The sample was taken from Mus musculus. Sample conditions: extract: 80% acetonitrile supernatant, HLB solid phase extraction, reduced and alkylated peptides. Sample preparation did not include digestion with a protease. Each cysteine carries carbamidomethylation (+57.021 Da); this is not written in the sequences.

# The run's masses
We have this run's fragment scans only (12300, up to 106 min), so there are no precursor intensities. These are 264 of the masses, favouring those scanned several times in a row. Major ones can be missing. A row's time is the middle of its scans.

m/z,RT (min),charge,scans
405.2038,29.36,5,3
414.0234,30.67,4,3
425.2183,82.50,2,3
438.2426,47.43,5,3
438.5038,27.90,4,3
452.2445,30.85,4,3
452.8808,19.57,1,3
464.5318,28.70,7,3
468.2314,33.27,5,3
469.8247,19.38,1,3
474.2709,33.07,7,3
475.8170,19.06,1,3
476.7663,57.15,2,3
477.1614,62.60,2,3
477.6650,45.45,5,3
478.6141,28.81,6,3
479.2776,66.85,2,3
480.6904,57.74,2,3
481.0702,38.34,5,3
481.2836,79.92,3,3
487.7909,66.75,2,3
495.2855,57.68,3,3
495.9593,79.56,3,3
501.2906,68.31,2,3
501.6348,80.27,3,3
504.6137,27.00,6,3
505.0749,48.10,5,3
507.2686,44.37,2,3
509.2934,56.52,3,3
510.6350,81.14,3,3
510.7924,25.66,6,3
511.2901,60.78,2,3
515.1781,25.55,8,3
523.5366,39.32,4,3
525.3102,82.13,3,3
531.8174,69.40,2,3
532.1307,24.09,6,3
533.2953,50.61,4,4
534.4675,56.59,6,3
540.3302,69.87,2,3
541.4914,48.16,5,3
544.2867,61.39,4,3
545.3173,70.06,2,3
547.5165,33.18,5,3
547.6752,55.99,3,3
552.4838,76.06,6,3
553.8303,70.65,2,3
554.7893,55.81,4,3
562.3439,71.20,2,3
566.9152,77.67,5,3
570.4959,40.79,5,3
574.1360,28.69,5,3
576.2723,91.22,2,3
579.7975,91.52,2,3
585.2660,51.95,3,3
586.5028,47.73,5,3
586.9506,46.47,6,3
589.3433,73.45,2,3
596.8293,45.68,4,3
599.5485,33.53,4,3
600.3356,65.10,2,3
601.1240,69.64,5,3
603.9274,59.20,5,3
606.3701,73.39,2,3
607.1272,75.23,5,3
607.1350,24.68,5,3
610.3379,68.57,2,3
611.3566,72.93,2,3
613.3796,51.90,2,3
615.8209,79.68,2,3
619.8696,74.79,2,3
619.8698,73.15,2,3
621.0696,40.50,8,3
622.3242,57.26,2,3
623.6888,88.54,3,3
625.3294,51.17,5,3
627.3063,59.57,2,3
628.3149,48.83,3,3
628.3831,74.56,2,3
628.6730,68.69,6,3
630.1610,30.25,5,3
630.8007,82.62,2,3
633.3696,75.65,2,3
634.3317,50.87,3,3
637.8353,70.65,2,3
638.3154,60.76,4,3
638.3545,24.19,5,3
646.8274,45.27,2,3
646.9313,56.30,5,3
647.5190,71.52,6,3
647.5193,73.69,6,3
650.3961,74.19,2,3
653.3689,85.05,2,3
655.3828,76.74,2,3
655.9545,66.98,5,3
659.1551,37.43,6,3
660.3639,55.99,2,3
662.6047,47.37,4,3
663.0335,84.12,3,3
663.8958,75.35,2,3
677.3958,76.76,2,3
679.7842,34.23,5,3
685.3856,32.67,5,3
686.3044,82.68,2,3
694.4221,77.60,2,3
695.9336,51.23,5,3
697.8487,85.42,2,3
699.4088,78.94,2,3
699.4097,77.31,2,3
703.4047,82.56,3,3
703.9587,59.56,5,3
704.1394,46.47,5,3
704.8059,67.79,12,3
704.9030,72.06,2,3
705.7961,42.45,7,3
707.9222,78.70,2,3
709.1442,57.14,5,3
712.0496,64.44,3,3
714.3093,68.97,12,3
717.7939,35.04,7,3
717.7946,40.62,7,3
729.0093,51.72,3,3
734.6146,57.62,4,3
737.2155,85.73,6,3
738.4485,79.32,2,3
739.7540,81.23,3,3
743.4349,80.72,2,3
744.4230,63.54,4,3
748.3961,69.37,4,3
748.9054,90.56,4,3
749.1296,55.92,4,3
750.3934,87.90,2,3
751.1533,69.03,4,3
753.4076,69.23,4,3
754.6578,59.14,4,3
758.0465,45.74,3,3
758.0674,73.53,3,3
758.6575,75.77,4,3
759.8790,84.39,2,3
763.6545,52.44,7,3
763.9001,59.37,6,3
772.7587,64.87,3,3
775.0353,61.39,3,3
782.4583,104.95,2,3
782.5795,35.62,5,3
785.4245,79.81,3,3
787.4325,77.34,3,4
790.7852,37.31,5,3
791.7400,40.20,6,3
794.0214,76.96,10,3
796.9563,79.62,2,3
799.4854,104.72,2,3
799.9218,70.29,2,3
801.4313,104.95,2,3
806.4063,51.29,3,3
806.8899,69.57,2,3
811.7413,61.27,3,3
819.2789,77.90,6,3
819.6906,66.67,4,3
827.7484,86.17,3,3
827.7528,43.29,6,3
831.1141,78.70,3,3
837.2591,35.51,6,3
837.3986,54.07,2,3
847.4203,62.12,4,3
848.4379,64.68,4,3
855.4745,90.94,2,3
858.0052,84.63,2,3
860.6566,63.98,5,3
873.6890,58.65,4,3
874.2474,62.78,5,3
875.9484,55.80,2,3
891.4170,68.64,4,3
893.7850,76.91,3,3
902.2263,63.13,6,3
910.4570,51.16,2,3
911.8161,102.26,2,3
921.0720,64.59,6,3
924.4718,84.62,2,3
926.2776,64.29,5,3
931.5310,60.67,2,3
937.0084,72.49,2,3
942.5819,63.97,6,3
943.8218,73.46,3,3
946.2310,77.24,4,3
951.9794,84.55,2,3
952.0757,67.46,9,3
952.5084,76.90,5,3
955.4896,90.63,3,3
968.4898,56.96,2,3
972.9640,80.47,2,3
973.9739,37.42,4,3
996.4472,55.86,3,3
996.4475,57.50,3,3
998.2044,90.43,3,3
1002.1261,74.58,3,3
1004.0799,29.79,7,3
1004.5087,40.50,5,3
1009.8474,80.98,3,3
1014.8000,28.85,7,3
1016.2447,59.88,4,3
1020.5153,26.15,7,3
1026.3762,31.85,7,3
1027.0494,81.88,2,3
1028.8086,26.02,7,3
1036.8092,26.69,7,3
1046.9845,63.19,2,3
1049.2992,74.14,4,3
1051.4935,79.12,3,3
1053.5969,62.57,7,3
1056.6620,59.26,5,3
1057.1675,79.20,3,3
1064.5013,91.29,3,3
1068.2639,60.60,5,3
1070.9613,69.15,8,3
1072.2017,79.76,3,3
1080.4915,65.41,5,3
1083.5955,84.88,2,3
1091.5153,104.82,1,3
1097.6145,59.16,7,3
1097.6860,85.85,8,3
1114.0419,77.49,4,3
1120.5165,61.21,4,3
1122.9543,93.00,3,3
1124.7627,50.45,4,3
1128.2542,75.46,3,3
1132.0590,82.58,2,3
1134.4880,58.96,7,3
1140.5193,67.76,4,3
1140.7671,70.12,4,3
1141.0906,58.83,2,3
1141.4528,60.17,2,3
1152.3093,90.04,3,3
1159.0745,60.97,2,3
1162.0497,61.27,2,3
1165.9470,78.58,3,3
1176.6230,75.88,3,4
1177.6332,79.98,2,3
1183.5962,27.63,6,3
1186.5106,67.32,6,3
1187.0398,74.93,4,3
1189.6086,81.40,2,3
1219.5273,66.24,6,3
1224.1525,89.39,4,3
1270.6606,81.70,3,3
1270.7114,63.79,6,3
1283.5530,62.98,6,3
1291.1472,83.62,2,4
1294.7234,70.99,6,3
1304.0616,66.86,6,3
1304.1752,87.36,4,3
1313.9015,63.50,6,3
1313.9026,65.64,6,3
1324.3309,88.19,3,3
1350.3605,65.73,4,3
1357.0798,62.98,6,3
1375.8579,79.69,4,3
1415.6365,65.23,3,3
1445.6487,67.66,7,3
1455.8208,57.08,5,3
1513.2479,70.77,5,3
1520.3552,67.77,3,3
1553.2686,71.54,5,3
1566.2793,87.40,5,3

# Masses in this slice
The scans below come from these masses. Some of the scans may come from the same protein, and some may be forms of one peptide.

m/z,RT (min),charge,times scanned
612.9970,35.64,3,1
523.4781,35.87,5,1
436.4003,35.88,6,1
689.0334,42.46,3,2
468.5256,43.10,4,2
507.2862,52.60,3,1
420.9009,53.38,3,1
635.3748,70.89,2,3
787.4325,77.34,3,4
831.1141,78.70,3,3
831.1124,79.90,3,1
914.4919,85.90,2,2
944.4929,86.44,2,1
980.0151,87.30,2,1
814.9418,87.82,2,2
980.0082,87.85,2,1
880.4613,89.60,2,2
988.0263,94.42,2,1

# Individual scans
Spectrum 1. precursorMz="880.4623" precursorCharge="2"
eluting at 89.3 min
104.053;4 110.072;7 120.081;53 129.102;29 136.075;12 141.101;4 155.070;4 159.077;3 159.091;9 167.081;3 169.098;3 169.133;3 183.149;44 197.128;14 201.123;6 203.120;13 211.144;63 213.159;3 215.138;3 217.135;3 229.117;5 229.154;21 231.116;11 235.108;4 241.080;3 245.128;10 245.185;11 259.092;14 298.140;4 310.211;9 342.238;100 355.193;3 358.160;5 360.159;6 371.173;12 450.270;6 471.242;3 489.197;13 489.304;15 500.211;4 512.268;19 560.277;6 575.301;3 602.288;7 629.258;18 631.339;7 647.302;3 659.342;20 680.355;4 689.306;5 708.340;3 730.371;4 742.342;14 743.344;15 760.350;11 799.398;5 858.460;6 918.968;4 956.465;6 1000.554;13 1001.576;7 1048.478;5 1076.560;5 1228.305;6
Best match: MVEELSAPVLSDFPLL
Reliability: secure
From: Glutathione S-transferase A4 (Gsta4, P24472)
Fragment assignments: 245.19 y2; 342.24 y3; 489.30 y4; 1000.55 y9; 231.12 b2; 360.16 b3; 489.20 b4; 602.29 b5; 689.31 b6; 760.35 b7; 956.47 b9; 742.34 b7-H2O; 203.12 a2; 310.21 internal PVL; 355.19 internal SAPV; 358.16 internal VEE; 471.24 internal VEEL; 512.27 internal PVLSD; 104.05 imm(M); 120.08 imm(F)

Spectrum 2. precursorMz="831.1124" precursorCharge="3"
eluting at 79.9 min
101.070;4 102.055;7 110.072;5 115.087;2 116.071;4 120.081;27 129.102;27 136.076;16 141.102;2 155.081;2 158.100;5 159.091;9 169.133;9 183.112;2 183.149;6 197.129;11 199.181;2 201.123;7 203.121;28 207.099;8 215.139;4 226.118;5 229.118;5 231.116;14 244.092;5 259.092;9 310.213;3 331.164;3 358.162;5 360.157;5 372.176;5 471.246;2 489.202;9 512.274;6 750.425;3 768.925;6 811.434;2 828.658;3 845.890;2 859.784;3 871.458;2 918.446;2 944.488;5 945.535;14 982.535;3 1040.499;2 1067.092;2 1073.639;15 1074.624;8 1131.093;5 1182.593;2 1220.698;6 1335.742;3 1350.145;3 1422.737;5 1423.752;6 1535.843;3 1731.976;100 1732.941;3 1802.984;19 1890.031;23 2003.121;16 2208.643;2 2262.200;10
Compared with scan 1, this peptide measures about 731.41 Da heavier. Recurring here: that scan's b2, b3 and b4. Shifted by that mass: scan 1's y3 to 1073.64 (y9 here), y4 to 1220.70 (y10 here), y9 to 1731.98 (y15 here).
Best match: MVEELSAPVLSDFPLLQAFKTR
Reliability: secure
From: Glutathione S-transferase A4 (Gsta4, P24472)
Fragment assignments: 750.43 y6; 1073.64 y9; 1220.70 y10; 1335.74 y11; 1535.84 y13; 1731.98 y15; 1802.98 y16; 1890.03 y17; 945.54 y17++; 2003.12 y18; 1131.09 y20++; 231.12 b2; 360.16 b3; 489.20 b4; 203.12 a2; 169.13 internal PV-CO; 183.11 internal LS-H2O; 197.13 internal PV; 201.12 internal LS; 229.12 internal VE; 259.09 internal EE; 310.21 internal PVL; 358.16 internal VEE; 372.18 internal EEL; 471.25 internal VEEL; 101.07 imm(Q); 102.06 imm(E); 120.08 imm(F)

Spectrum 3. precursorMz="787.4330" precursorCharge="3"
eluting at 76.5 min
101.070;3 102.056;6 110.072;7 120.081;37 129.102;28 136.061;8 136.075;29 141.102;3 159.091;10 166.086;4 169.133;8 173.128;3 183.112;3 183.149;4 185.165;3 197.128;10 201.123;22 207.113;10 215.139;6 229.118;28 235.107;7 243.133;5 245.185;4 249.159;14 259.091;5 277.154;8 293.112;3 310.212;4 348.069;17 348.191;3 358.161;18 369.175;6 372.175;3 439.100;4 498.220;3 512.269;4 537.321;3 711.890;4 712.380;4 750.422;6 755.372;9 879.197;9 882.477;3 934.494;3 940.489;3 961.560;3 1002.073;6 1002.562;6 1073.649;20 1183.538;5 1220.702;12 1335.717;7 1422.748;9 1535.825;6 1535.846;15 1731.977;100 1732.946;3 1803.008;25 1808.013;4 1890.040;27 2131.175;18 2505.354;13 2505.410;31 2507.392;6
Relative to scan 2, the neutral mass is about 131.04 Da lighter. The peaks in common include that scan's y6, y9, y10, y11, y13, y15, y16 and y17. Moved by the same mass: that scan's b3 to 229.12 (b2 here), b4 to 358.16 (b3 here).
Best match: VEELSAPVLSDFPLLQAFKTR
Reliability: secure
From: Glutathione S-transferase A4 (Gsta4, P24472)
Fragment assignments: 750.42 y6; 1073.65 y9; 537.32 y9++; 1220.70 y10; 1335.72 y11; 1422.75 y12; 711.89 y12++; 1535.85 y13; 1731.98 y15; 1803.01 y16; 1890.04 y17; 1002.07 y18++; 229.12 b2; 358.16 b3; 201.12 a2; 169.13 internal PV-CO; 197.13 internal PV; 215.14 internal EL-CO; 243.13 internal EL; 259.09 internal EE; 310.21 internal PVL; 372.18 internal EEL; 512.27 internal PVLSD; 101.07 imm(Q); 102.06 imm(E); 120.08 imm(F)

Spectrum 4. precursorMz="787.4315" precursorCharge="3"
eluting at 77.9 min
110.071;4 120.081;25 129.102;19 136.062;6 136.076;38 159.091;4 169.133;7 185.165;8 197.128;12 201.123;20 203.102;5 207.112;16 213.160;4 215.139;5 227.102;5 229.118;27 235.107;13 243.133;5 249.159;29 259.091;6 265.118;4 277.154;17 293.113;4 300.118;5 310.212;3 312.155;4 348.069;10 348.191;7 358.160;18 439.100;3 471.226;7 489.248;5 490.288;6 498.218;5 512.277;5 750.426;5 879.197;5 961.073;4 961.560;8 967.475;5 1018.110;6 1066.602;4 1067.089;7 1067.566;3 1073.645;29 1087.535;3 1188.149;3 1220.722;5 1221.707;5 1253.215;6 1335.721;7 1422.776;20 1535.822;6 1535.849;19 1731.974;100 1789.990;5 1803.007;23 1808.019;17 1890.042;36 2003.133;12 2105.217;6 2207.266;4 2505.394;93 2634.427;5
The same precursor as scan 3. Shared peaks include that scan's y9, y10, y11, y12, y13, y15, y16 and y17.
Best match: VEELSAPVLSDFPLLQAFKTR
Reliability: secure
From: Glutathione S-transferase A4 (Gsta4, P24472)
Fragment assignments: 750.43 y6; 1073.65 y9; 1220.72 y10; 1335.72 y11; 1422.78 y12; 1535.85 y13; 1731.97 y15; 1803.01 y16; 1890.04 y17; 2003.13 y18; 1066.60 y19++; 229.12 b2; 358.16 b3; 201.12 a2; 169.13 internal PV-CO; 185.17 internal VL-CO; 197.13 internal PV; 213.16 internal VL; 215.14 internal EL-CO; 243.13 internal EL; 259.09 internal EE; 310.21 internal PVL; 120.08 imm(F)

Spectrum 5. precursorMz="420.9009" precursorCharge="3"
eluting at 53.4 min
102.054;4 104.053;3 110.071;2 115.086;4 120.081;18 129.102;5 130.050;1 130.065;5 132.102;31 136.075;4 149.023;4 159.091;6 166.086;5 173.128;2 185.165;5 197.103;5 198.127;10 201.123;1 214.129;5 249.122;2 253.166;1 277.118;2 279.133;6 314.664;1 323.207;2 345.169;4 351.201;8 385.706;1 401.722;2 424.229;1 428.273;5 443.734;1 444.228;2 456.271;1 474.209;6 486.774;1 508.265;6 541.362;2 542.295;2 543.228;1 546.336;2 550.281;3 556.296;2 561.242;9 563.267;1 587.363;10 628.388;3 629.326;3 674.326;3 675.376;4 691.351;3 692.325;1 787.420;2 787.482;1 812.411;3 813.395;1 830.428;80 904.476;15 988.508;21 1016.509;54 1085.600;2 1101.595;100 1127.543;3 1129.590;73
Best match: GRMESIRWLL
Reliability: secure
From: Glutathione S-transferase A4 (Gsta4, P24472)
Fragment assignments: 132.10 y1; 587.36 y4; 787.48 y6; 214.13 b2; 345.17 b3; 474.21 b4; 561.24 b5; 674.33 b6; 830.43 b7; 1016.51 b8; 1129.59 b9; 197.10 b2-NH3; 543.23 b5-H2O; 812.41 b7-H2O; 813.40 b7-NH3; 556.30 b9-H2O++; 988.51 a8; 1101.60 a9; 173.13 internal SI-CO; 201.12 internal SI; 456.27 internal IRW; 102.05 imm(E); 104.05 imm(M); 159.09 imm(W)

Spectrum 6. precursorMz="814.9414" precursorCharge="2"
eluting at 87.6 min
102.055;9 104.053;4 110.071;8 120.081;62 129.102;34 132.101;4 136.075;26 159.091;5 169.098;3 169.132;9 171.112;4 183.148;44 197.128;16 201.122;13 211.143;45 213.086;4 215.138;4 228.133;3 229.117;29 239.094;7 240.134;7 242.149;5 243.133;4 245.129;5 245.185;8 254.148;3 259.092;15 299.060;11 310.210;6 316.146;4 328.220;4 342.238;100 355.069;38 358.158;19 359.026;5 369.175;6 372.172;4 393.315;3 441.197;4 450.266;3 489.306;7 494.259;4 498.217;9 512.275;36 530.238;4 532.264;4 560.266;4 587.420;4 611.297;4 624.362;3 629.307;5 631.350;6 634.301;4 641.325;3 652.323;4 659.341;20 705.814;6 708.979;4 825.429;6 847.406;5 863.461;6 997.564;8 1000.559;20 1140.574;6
Compared with scan 1, the neutral mass is about 131.04 Da lighter. Shared peaks include scan 1's y2, y3, y4 and y9. Shifted by that mass: scan 1's b3 to 229.12 (b2 here), b4 to 358.16 (b3 here), b7 to 629.31 (b6 here), b9 to 825.43 (b8 here).
Best match: VEELSAPVLSDFPLL
Reliability: secure
From: Glutathione S-transferase A4 (Gsta4, P24472)
Fragment assignments: 132.10 y1; 245.19 y2; 342.24 y3; 489.31 y4; 1000.56 y9; 229.12 b2; 358.16 b3; 629.31 b6; 825.43 b8; 1140.57 b11; 611.30 b6-H2O; 201.12 a2; 310.21 internal PVL; 316.15 internal LSD; 372.17 internal EEL; 659.34 internal PVLSDF; 102.06 imm(E); 120.08 imm(F)

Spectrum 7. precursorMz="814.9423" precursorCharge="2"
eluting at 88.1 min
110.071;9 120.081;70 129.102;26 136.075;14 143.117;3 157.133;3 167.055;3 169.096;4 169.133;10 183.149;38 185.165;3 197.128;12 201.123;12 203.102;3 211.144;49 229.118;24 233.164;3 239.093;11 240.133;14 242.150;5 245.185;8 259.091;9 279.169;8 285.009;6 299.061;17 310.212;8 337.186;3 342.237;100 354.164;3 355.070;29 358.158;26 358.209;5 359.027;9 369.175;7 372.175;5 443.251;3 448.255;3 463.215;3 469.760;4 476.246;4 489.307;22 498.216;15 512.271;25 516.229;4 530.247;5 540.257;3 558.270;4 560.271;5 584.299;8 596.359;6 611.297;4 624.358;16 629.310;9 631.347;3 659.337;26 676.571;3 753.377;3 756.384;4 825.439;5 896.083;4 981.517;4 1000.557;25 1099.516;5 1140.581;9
The same precursor as scan 6. Shared peaks include scan 6's b3, b6, b8, b11, y2, y3, y4 and y9.
Best match: VEELSAPVLSDFPLL
Reliability: secure
From: Glutathione S-transferase A4 (Gsta4, P24472)
Fragment assignments: 245.19 y2; 342.24 y3; 489.31 y4; 1000.56 y9; 229.12 b2; 358.16 b3; 558.27 b5; 629.31 b6; 825.44 b8; 1140.58 b11; 540.26 b5-H2O; 611.30 b6-H2O; 201.12 a2; 169.10 internal AP; 169.13 internal PV-CO; 183.15 internal PL-CO; 197.13 internal PV; 211.14 internal PL; 259.09 internal EE; 310.21 internal PVL; 354.16 internal EEL-H2O; 358.21 internal FPL; 372.18 internal EEL; 463.22 internal LSDF; 512.27 internal PVLSD; 659.34 internal PVLSDF; 120.08 imm(F)

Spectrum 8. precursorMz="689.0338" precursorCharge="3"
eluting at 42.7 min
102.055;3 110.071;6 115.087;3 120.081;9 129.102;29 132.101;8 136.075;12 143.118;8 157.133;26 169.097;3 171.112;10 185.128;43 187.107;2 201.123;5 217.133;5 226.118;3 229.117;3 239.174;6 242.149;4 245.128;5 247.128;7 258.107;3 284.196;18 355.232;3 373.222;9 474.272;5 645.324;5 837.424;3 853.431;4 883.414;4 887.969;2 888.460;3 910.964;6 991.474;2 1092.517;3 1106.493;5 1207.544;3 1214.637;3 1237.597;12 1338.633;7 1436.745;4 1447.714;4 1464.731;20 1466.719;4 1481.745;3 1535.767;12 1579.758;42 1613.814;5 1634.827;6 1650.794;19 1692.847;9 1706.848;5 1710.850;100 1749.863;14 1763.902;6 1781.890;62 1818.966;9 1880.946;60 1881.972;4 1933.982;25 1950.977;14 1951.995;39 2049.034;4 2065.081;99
Best match: IAVAPFKTPKEKEESYDL
Reliability: secure
From: Glutathione S-transferase A4 (Gsta4, P24472)
Fragment assignments: 132.10 y1; 247.13 y2; 1237.60 y10; 1338.63 y11; 1466.72 y12; 1613.81 y13; 1710.85 y14; 1781.89 y15; 1880.95 y16; 1952.00 y17; 185.13 b2; 284.20 b3; 355.23 b4; 1818.97 b16; 1933.98 b17; 229.12 y2-H2O; 1692.85 y14-H2O; 157.13 a2; 2065.08 precursor; 143.12 internal AV-CO; 169.10 internal AP; 171.11 internal AV; 217.13 internal PF-CO; 242.15 internal AVA; 245.13 internal PF; 373.22 internal PFK; 474.27 internal PFKT; 102.06 imm(E); 120.08 imm(F); 136.08 imm(Y)

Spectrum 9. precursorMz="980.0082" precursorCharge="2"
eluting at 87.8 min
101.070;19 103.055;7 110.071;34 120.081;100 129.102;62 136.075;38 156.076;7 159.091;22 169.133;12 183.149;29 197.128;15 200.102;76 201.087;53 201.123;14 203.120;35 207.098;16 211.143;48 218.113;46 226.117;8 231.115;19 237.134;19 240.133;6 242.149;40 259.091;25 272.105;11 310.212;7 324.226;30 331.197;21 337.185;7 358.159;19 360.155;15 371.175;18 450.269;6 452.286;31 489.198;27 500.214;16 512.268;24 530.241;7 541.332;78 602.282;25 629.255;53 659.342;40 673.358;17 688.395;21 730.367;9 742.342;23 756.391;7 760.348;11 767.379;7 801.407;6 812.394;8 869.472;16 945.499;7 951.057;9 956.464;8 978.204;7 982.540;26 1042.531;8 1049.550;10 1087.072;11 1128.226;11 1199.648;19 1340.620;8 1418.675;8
Relative to scan 1, this peptide measures about 199.09 Da heavier. Shared peaks include scan 1's b2, b3, b4, b5, b7 and b9. Shifted by that mass: that scan's y3 to 541.33 (y5 here), y4 to 688.40 (y6 here), y9 to 1199.65 (y11 here).
Best match: MVEELSAPVLSDFPLLQA
Reliability: secure
From: Glutathione S-transferase A4 (Gsta4, P24472)
Fragment assignments: 218.11 y2; 331.20 y3; 541.33 y5; 688.40 y6; 1199.65 y11; 231.12 b2; 360.16 b3; 489.20 b4; 602.28 b5; 760.35 b7; 956.46 b9; 1418.68 b13; 200.10 y2-H2O; 201.09 y2-NH3; 742.34 b7-H2O; 203.12 a2; 310.21 internal PVL; 324.23 internal PLL; 358.16 internal VEE; 452.29 internal PLLQ; 512.27 internal PVLSD; 101.07 imm(Q); 120.08 imm(F)

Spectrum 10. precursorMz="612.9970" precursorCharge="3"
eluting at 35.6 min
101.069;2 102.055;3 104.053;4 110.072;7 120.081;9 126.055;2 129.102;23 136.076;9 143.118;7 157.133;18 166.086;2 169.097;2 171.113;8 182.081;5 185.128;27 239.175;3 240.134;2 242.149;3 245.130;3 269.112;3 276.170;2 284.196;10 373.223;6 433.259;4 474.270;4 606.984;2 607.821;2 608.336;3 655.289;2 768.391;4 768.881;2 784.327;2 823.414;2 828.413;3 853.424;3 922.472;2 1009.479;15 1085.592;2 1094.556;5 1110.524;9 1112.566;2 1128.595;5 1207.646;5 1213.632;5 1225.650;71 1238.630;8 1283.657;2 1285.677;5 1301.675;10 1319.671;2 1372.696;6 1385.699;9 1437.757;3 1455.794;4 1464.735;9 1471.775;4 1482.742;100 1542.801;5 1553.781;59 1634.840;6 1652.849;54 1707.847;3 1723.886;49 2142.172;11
Against scan 8, this peptide measures about 228.11 Da lighter. The peaks in common include scan 8's b2 and b3. Shifted by that mass: scan 8's y10 to 1009.48 (y8 here), y11 to 1110.52 (y9 here), y12 to 1238.63 (y10 here), y13 to 1385.70 (y11 here), y14 to 1482.74 (y12 here).
Best match: IAVAPFKTPKEKEESY
Reliability: secure
From: Glutathione S-transferase A4 (Gsta4, P24472)
Fragment assignments: 182.08 y1; 269.11 y2; 655.29 y5; 784.33 y6; 1009.48 y8; 1110.52 y9; 1238.63 y10; 1385.70 y11; 1482.74 y12; 1553.78 y13; 1652.85 y14; 1723.89 y15; 185.13 b2; 284.20 b3; 1464.74 y12-H2O; 768.39 y13-H2O++; 768.88 y13-NH3++; 1634.84 y14-H2O; 157.13 a2; 143.12 internal AV-CO; 169.10 internal AP; 171.11 internal AV; 242.15 internal AVA; 245.13 internal PF; 276.17 internal FK; 373.22 internal PFK; 474.27 internal PFKT; 102.06 imm(E); 120.08 imm(F); 136.08 imm(Y)

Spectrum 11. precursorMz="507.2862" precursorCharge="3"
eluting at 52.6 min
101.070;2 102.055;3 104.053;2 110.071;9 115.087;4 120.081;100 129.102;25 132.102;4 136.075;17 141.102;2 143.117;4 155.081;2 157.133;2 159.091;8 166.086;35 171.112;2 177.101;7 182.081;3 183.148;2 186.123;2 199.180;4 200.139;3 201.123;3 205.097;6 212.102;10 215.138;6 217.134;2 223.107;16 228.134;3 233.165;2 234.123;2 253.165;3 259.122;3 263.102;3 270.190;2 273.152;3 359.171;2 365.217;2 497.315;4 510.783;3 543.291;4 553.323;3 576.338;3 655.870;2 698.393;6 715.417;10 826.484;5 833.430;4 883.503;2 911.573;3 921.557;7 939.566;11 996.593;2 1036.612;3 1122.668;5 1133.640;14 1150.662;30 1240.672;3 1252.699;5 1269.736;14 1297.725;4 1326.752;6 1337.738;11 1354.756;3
Best match: LRINSGGKLPNFGF
Reliability: secure
From: Ras GTPase-activating protein-binding protein 1 (G3bp1, P97855)
Fragment assignments: 166.09 y1; 223.11 y2; 270.19 b2; 497.32 b4; 698.39 b7; 826.48 b8; 939.57 b9; 1036.61 b10; 1150.66 b11; 1297.73 b12; 1354.76 b13; 205.10 y2-H2O; 253.17 b2-NH3; 921.56 b9-H2O; 1133.64 b11-NH3; 1337.74 b13-NH3; 911.57 a9; 1122.67 a11; 1269.74 a12; 1326.75 a13; 186.12 internal GK; 200.14 internal IN-CO; 212.10 internal PN; 228.13 internal IN; 359.17 internal PNF; 120.08 imm(F)

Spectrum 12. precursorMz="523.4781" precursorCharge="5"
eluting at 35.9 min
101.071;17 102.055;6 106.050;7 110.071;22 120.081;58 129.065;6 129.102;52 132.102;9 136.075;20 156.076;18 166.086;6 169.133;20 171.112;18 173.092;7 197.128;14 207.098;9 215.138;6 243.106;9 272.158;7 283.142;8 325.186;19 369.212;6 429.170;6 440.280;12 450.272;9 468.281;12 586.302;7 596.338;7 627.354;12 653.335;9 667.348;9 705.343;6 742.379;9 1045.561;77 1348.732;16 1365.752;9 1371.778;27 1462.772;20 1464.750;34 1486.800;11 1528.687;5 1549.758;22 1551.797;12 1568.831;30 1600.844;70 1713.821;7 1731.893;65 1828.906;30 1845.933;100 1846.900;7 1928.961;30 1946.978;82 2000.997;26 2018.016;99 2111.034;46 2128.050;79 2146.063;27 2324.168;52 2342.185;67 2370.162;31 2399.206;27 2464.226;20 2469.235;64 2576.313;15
Best match: IGTPVQATNMNDFKRVVGKKGESH
Reliability: secure
From: Thioredoxin-like protein 1 (Txnl1, Q8CDN6)
Fragment assignments: 156.08 y1; 243.11 y2; 429.17 y4; 742.38 y7; 1371.78 y12; 1486.80 y13; 1600.84 y14; 1731.89 y15; 1845.93 y16; 1946.98 y17; 2018.02 y18; 2146.06 y19; 2342.19 y21; 171.11 b2; 272.16 b3; 369.21 b4; 468.28 b5; 596.34 b6; 667.35 y6-H2O; 1828.91 y16-NH3; 1928.96 y17-H2O; 2001.00 y18-NH3; 2128.05 y19-H2O; 2324.17 y21-H2O; 450.27 b5-H2O; 169.13 internal PV-CO; 173.09 internal AT; 197.13 internal PV; 325.19 internal PVQ; 101.07 imm(Q); 102.06 imm(E); 110.07 imm(H); 120.08 imm(F)

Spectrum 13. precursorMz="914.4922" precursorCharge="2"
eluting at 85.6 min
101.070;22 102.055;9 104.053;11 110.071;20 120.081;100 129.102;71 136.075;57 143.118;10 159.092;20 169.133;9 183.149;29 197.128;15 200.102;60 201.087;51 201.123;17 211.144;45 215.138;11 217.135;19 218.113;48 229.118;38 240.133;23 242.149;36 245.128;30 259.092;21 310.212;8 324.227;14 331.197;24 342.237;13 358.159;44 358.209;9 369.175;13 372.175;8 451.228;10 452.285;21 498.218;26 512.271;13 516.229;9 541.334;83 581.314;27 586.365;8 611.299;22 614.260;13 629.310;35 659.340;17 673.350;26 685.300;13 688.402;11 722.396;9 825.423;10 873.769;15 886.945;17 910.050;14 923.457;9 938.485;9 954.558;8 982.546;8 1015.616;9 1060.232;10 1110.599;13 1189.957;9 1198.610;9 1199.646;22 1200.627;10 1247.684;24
Against scan 9, this peptide measures about 131.03 Da lighter. Recurring here: that scan's y2, y3, y5 and y6. Moved by the same mass: that scan's b3 to 229.12 (b2 here), b4 to 358.16 (b3 here), b7 to 629.31 (b6 here).
Best match: VEELSAPVLSDFPLLQA
Reliability: secure
From: Glutathione S-transferase A4 (Gsta4, P24472)
Fragment assignments: 218.11 y2; 331.20 y3; 541.33 y5; 688.40 y6; 229.12 b2; 358.16 b3; 629.31 b6; 200.10 y2-H2O; 201.09 y2-NH3; 611.30 b6-H2O; 201.12 a2; 310.21 internal PVL; 324.23 internal PLL; 372.18 internal EEL; 452.29 internal PLLQ; 512.27 internal PVLSD; 659.34 internal PVLSDF; 101.07 imm(Q); 102.06 imm(E); 120.08 imm(F)

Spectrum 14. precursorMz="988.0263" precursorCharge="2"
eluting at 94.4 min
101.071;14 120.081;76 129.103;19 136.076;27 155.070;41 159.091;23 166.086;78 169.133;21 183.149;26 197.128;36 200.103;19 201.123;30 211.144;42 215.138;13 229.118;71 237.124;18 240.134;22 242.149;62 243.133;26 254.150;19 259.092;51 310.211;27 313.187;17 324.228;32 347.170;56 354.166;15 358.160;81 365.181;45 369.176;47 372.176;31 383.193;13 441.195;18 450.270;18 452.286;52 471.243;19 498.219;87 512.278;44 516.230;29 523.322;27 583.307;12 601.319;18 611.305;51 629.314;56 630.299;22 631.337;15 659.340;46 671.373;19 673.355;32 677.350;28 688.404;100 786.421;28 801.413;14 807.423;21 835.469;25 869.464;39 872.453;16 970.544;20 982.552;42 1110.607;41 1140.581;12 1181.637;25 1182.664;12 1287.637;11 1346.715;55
Relative to scan 13, this peptide measures about 147.07 Da heavier. Shared peaks include scan 13's b2, b3 and b6. Moved by the same mass: that scan's y2 to 365.18 (y3 here), y5 to 688.40 (y6 here), y6 to 835.47 (y7 here).
Best match: VEELSAPVLSDFPLLQAF
Reliability: secure
From: Glutathione S-transferase A4 (Gsta4, P24472)
Fragment assignments: 166.09 y1; 237.12 y2; 365.18 y3; 688.40 y6; 835.47 y7; 229.12 b2; 358.16 b3; 471.24 b4; 629.31 b6; 1140.58 b11; 1287.64 b12; 347.17 y3-H2O; 671.37 y6-NH3; 611.31 b6-H2O; 807.42 b8-H2O; 201.12 a2; 601.32 a6; 310.21 internal PVL; 313.19 internal LQA; 324.23 internal PLL; 354.17 internal EEL-H2O; 372.18 internal EEL; 452.29 internal PLLQ; 523.32 internal PLLQA; 659.34 internal PVLSDF; 101.07 imm(Q); 120.08 imm(F)

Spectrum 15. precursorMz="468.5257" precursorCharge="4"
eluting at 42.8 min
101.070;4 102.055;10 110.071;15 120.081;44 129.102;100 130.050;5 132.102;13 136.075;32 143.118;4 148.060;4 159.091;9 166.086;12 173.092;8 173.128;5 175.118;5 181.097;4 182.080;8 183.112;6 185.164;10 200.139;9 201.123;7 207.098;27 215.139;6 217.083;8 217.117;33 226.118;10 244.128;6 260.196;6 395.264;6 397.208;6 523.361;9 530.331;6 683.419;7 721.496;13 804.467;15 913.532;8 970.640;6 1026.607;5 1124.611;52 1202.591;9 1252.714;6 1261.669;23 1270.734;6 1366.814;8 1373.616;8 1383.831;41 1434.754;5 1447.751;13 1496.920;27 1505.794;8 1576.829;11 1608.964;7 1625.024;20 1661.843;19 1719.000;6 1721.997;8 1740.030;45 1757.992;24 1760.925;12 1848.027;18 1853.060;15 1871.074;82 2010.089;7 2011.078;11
Best match: MDKLGENLKAKLAQAKL
Reliability: secure
From: Isocitrate dehydrogenase [NADP] cytoplasmic (Idh1, O88844)
Fragment assignments: 132.10 y1; 260.20 y2; 530.33 y5; 970.64 y9; 1383.83 y13; 1496.92 y14; 1625.02 y15; 1740.03 y16; 1366.81 y13-NH3; 683.42 y13-H2O++; 1722.00 b16-H2O; 1871.07 precursor; 101.07 imm(Q); 102.06 imm(E)

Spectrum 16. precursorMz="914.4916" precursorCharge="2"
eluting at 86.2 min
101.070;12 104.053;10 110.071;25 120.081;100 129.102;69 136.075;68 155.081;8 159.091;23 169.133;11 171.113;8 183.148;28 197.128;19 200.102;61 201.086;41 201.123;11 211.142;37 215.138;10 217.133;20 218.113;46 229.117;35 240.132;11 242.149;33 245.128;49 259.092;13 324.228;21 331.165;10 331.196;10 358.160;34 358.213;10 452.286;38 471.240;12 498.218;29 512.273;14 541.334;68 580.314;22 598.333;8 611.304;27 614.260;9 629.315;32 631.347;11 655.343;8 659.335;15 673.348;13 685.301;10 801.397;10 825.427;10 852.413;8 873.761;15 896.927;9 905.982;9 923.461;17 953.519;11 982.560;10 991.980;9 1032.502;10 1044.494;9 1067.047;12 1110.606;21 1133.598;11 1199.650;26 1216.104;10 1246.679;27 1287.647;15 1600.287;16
The same precursor as scan 13. The peaks in common include scan 13's b2, b3, b6, y2, y3 and y5.
Best match: VEELSAPVLSDFPLLQA
Reliability: secure
From: Glutathione S-transferase A4 (Gsta4, P24472)
Fragment assignments: 218.11 y2; 331.20 y3; 541.33 y5; 1199.65 y11; 229.12 b2; 358.16 b3; 471.24 b4; 629.32 b6; 825.43 b8; 1287.65 b12; 200.10 y2-H2O; 201.09 y2-NH3; 611.30 b6-H2O; 201.12 a2; 905.98 precursor-NH3++; 324.23 internal PLL; 358.21 internal FPL; 452.29 internal PLLQ; 512.27 internal PVLSD; 659.34 internal PVLSDF; 101.07 imm(Q); 120.08 imm(F)

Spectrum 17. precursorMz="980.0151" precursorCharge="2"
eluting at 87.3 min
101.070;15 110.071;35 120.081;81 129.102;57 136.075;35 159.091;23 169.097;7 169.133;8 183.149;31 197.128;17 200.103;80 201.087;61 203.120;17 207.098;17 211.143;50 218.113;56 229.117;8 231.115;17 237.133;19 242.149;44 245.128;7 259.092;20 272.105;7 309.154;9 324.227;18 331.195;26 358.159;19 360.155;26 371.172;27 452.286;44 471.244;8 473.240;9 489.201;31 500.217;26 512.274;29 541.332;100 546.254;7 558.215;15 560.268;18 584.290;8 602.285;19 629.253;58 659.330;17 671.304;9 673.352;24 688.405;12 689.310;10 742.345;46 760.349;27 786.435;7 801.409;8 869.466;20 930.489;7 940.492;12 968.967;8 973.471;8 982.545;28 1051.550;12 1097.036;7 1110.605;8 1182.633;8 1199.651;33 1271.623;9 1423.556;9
Same precursor as scan 9. Shared peaks include scan 9's b4, b5, b7, y2, y3, y5, y6 and y11.
Best match: MVEELSAPVLSDFPLLQA
Reliability: secure
From: Glutathione S-transferase A4 (Gsta4, P24472)
Fragment assignments: 218.11 y2; 331.20 y3; 541.33 y5; 688.41 y6; 1199.65 y11; 231.12 b2; 360.16 b3; 489.20 b4; 602.29 b5; 689.31 b6; 760.35 b7; 1271.62 b12; 200.10 y2-H2O; 201.09 y2-NH3; 1182.63 y11-NH3; 671.30 b6-H2O; 742.35 b7-H2O; 1051.55 b10-H2O; 203.12 a2; 324.23 internal PLL; 358.16 internal VEE; 452.29 internal PLLQ; 471.24 internal VEEL; 473.24 internal DFPL; 101.07 imm(Q); 120.08 imm(F)

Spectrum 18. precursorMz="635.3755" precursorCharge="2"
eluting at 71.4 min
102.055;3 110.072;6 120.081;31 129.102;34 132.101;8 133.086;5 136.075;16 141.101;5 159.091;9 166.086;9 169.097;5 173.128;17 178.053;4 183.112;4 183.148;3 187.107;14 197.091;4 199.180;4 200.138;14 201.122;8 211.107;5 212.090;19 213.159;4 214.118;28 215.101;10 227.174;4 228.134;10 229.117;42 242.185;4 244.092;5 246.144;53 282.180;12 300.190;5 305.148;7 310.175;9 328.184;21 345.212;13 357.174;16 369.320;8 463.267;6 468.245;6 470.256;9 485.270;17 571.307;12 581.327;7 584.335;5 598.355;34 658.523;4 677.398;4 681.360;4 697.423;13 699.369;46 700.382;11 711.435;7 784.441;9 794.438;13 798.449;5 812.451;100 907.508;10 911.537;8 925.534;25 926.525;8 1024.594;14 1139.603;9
Best match: no confident match

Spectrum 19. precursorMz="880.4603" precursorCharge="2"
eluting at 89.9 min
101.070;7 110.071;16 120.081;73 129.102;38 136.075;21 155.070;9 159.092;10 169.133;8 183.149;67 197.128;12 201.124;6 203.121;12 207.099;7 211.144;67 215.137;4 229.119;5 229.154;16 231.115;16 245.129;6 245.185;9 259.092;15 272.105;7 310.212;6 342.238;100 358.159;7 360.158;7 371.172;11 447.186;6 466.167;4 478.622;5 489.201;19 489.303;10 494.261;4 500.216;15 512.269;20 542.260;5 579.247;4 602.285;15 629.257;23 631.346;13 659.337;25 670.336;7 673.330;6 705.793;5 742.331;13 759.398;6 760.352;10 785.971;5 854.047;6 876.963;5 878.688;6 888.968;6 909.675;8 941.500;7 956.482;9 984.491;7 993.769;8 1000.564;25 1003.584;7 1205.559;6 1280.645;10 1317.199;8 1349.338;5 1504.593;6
The same precursor as scan 1. The peaks in common include scan 1's b4, b5, b7, b9, y2, y3, y4 and y9.
Best match: MVEELSAPVLSDFPLL
Reliability: secure
From: Glutathione S-transferase A4 (Gsta4, P24472)
Fragment assignments: 245.19 y2; 342.24 y3; 489.30 y4; 1000.56 y9; 231.12 b2; 360.16 b3; 489.20 b4; 602.29 b5; 760.35 b7; 956.48 b9; 203.12 a2; 310.21 internal PVL; 358.16 internal VEE; 447.19 internal SDFP; 512.27 internal PVLSD; 659.34 internal PVLSDF; 120.08 imm(F)

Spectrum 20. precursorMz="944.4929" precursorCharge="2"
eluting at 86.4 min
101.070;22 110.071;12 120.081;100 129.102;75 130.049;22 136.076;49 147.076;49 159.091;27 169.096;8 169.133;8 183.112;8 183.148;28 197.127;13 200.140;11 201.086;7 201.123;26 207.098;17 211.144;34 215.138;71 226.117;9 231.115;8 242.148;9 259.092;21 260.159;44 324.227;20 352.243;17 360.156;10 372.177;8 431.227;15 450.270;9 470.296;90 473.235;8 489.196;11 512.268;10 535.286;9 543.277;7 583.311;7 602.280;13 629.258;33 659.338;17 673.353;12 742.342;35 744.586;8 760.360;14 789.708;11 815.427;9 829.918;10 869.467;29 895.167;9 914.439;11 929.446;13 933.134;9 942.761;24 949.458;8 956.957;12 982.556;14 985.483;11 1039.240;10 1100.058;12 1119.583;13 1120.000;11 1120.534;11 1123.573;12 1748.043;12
Compared with scan 9, this peptide measures about 71.03 Da lighter. Shared peaks include that scan's b2, b3, b4, b5 and b7. Moved by the same mass: scan 9's y3 to 260.16 (y2 here), y5 to 470.30 (y4 here).
Best match: MVEELSAPVLSDFPLLQ
Reliability: secure
From: Glutathione S-transferase A4 (Gsta4, P24472)
Fragment assignments: 147.08 y1; 260.16 y2; 470.30 y4; 231.12 b2; 360.16 b3; 489.20 b4; 602.28 b5; 760.36 b7; 130.05 y1-NH3; 242.15 y2-H2O; 742.34 b7-H2O; 324.23 internal PLL; 372.18 internal EEL; 473.24 internal DFPL; 512.27 internal PVLSD; 659.34 internal PVLSDF; 101.07 imm(Q); 120.08 imm(F)

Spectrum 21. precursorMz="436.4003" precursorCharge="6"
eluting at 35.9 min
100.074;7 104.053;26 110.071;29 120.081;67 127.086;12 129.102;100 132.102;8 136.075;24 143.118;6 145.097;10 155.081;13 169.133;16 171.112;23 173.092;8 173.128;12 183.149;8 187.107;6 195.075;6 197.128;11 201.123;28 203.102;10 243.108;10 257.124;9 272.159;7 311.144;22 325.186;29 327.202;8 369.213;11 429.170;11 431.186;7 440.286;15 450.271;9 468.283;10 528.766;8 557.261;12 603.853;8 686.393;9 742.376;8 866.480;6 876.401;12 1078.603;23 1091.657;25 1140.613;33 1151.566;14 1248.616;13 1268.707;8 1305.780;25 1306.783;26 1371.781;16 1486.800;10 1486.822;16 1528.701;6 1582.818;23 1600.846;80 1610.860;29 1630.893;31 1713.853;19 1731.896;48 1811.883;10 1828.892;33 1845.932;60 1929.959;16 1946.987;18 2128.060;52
Same neutral mass as scan 12, in a different charge state and at about the same time. The peaks in common include scan 12's y4, y7, y12, y13, y14, y15, y16 and y17.
Best match: IGTPVQATNMNDFKRVVGKKGESH
Reliability: secure
From: Thioredoxin-like protein 1 (Txnl1, Q8CDN6)
Fragment assignments: 243.11 y2; 429.17 y4; 557.26 y5; 742.38 y7; 1371.78 y12; 686.39 y12++; 1486.82 y13; 1600.85 y14; 1731.90 y15; 1845.93 y16; 1946.99 y17; 171.11 b2; 272.16 b3; 369.21 b4; 468.28 b5; 1078.60 y10-H2O; 603.85 y11-H2O++; 1582.82 y14-H2O; 1828.89 y16-NH3; 1929.96 y17-NH3; 2128.06 y19-H2O; 450.27 b5-H2O; 143.12 a2; 440.29 a5; 145.10 internal AT-CO; 155.08 internal AT-H2O; 169.13 internal PV-CO; 173.09 internal AT; 197.13 internal PV; 325.19 internal PVQ; 104.05 imm(M); 110.07 imm(H); 120.08 imm(F)

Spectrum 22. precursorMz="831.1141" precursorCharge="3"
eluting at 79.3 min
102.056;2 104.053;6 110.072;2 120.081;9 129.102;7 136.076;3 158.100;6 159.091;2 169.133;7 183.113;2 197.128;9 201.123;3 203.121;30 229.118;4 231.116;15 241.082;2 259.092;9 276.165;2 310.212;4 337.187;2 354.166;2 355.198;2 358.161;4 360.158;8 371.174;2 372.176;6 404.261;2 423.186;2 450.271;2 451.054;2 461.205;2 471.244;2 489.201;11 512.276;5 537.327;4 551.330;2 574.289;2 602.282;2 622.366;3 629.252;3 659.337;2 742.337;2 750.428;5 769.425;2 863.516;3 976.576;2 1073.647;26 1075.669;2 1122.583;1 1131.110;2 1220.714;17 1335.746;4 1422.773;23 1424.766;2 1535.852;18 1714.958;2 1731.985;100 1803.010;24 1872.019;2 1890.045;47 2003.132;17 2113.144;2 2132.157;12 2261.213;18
The same precursor as scan 2. Shared peaks include scan 2's y10, y11, y13, y15, y16, y17, y18 and y20++.
Best match: MVEELSAPVLSDFPLLQAFKTR
Reliability: secure
From: Glutathione S-transferase A4 (Gsta4, P24472)
Fragment assignments: 276.17 y2; 404.26 y3; 551.33 y4; 622.37 y5; 750.43 y6; 863.52 y7; 1073.65 y9; 537.33 y9++; 1220.71 y10; 1335.75 y11; 1422.77 y12; 1535.85 y13; 1731.99 y15; 1803.01 y16; 1890.05 y17; 2003.13 y18; 2132.16 y19; 2261.21 y20; 1131.11 y20++; 231.12 b2; 360.16 b3; 489.20 b4; 602.28 b5; 1714.96 y15-NH3; 1872.02 y17-H2O; 742.34 b7-H2O; 203.12 a2; 461.21 a4; 574.29 a5; 169.13 internal PV-CO; 183.11 internal LS-H2O; 197.13 internal PV; 201.12 internal LS; 229.12 internal VE; 241.08 internal EE-H2O; 259.09 internal EE; 310.21 internal PVL; 354.17 internal EEL-H2O; 355.20 internal SAPV; 358.16 internal VEE; 372.18 internal EEL; 471.24 internal VEEL; 659.34 internal PVLSDF; 102.06 imm(E); 104.05 imm(M); 120.08 imm(F)

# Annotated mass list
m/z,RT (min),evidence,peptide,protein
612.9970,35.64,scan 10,IAVAPFKTPKEKEESY,Gsta4
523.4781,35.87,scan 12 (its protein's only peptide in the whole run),IGTPVQATNMNDFKRVVGKKGESH,Txnl1 (rests on one peptide)
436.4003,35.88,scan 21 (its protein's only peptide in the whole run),IGTPVQATNMNDFKRVVGKKGESH,Txnl1 (rests on one peptide)
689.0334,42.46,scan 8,IAVAPFKTPKEKEESYDL,Gsta4
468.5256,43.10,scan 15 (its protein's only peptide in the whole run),MDKLGENLKAKLAQAKL,Idh1 (rests on one peptide)
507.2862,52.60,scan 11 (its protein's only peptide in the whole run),LRINSGGKLPNFGF,G3bp1 (rests on one peptide)
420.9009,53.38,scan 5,GRMESIRWLL,Gsta4
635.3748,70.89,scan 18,unknown,-
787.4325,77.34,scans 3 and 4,VEELSAPVLSDFPLLQAFKTR,Gsta4
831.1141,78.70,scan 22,MVEELSAPVLSDFPLLQAFKTR,Gsta4
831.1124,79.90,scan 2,MVEELSAPVLSDFPLLQAFKTR,Gsta4
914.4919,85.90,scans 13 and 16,VEELSAPVLSDFPLLQA,Gsta4
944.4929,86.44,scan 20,MVEELSAPVLSDFPLLQ,Gsta4
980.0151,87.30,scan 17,MVEELSAPVLSDFPLLQA,Gsta4
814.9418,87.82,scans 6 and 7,VEELSAPVLSDFPLL,Gsta4
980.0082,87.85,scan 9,MVEELSAPVLSDFPLLQA,Gsta4
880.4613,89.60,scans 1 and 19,MVEELSAPVLSDFPLL,Gsta4
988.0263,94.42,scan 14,VEELSAPVLSDFPLLQAF,Gsta4

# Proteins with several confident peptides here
- Scans 1, 2, 3, 4, 5, 6, 7, 8, 9, 10, 13, 14, 16, 17, 19, 20 and 22: 11 peptides of Glutathione S-transferase A4 (Gsta4, P24472). These scans cover residues 14-23, 106-123 and 166-187 of its 222 residues.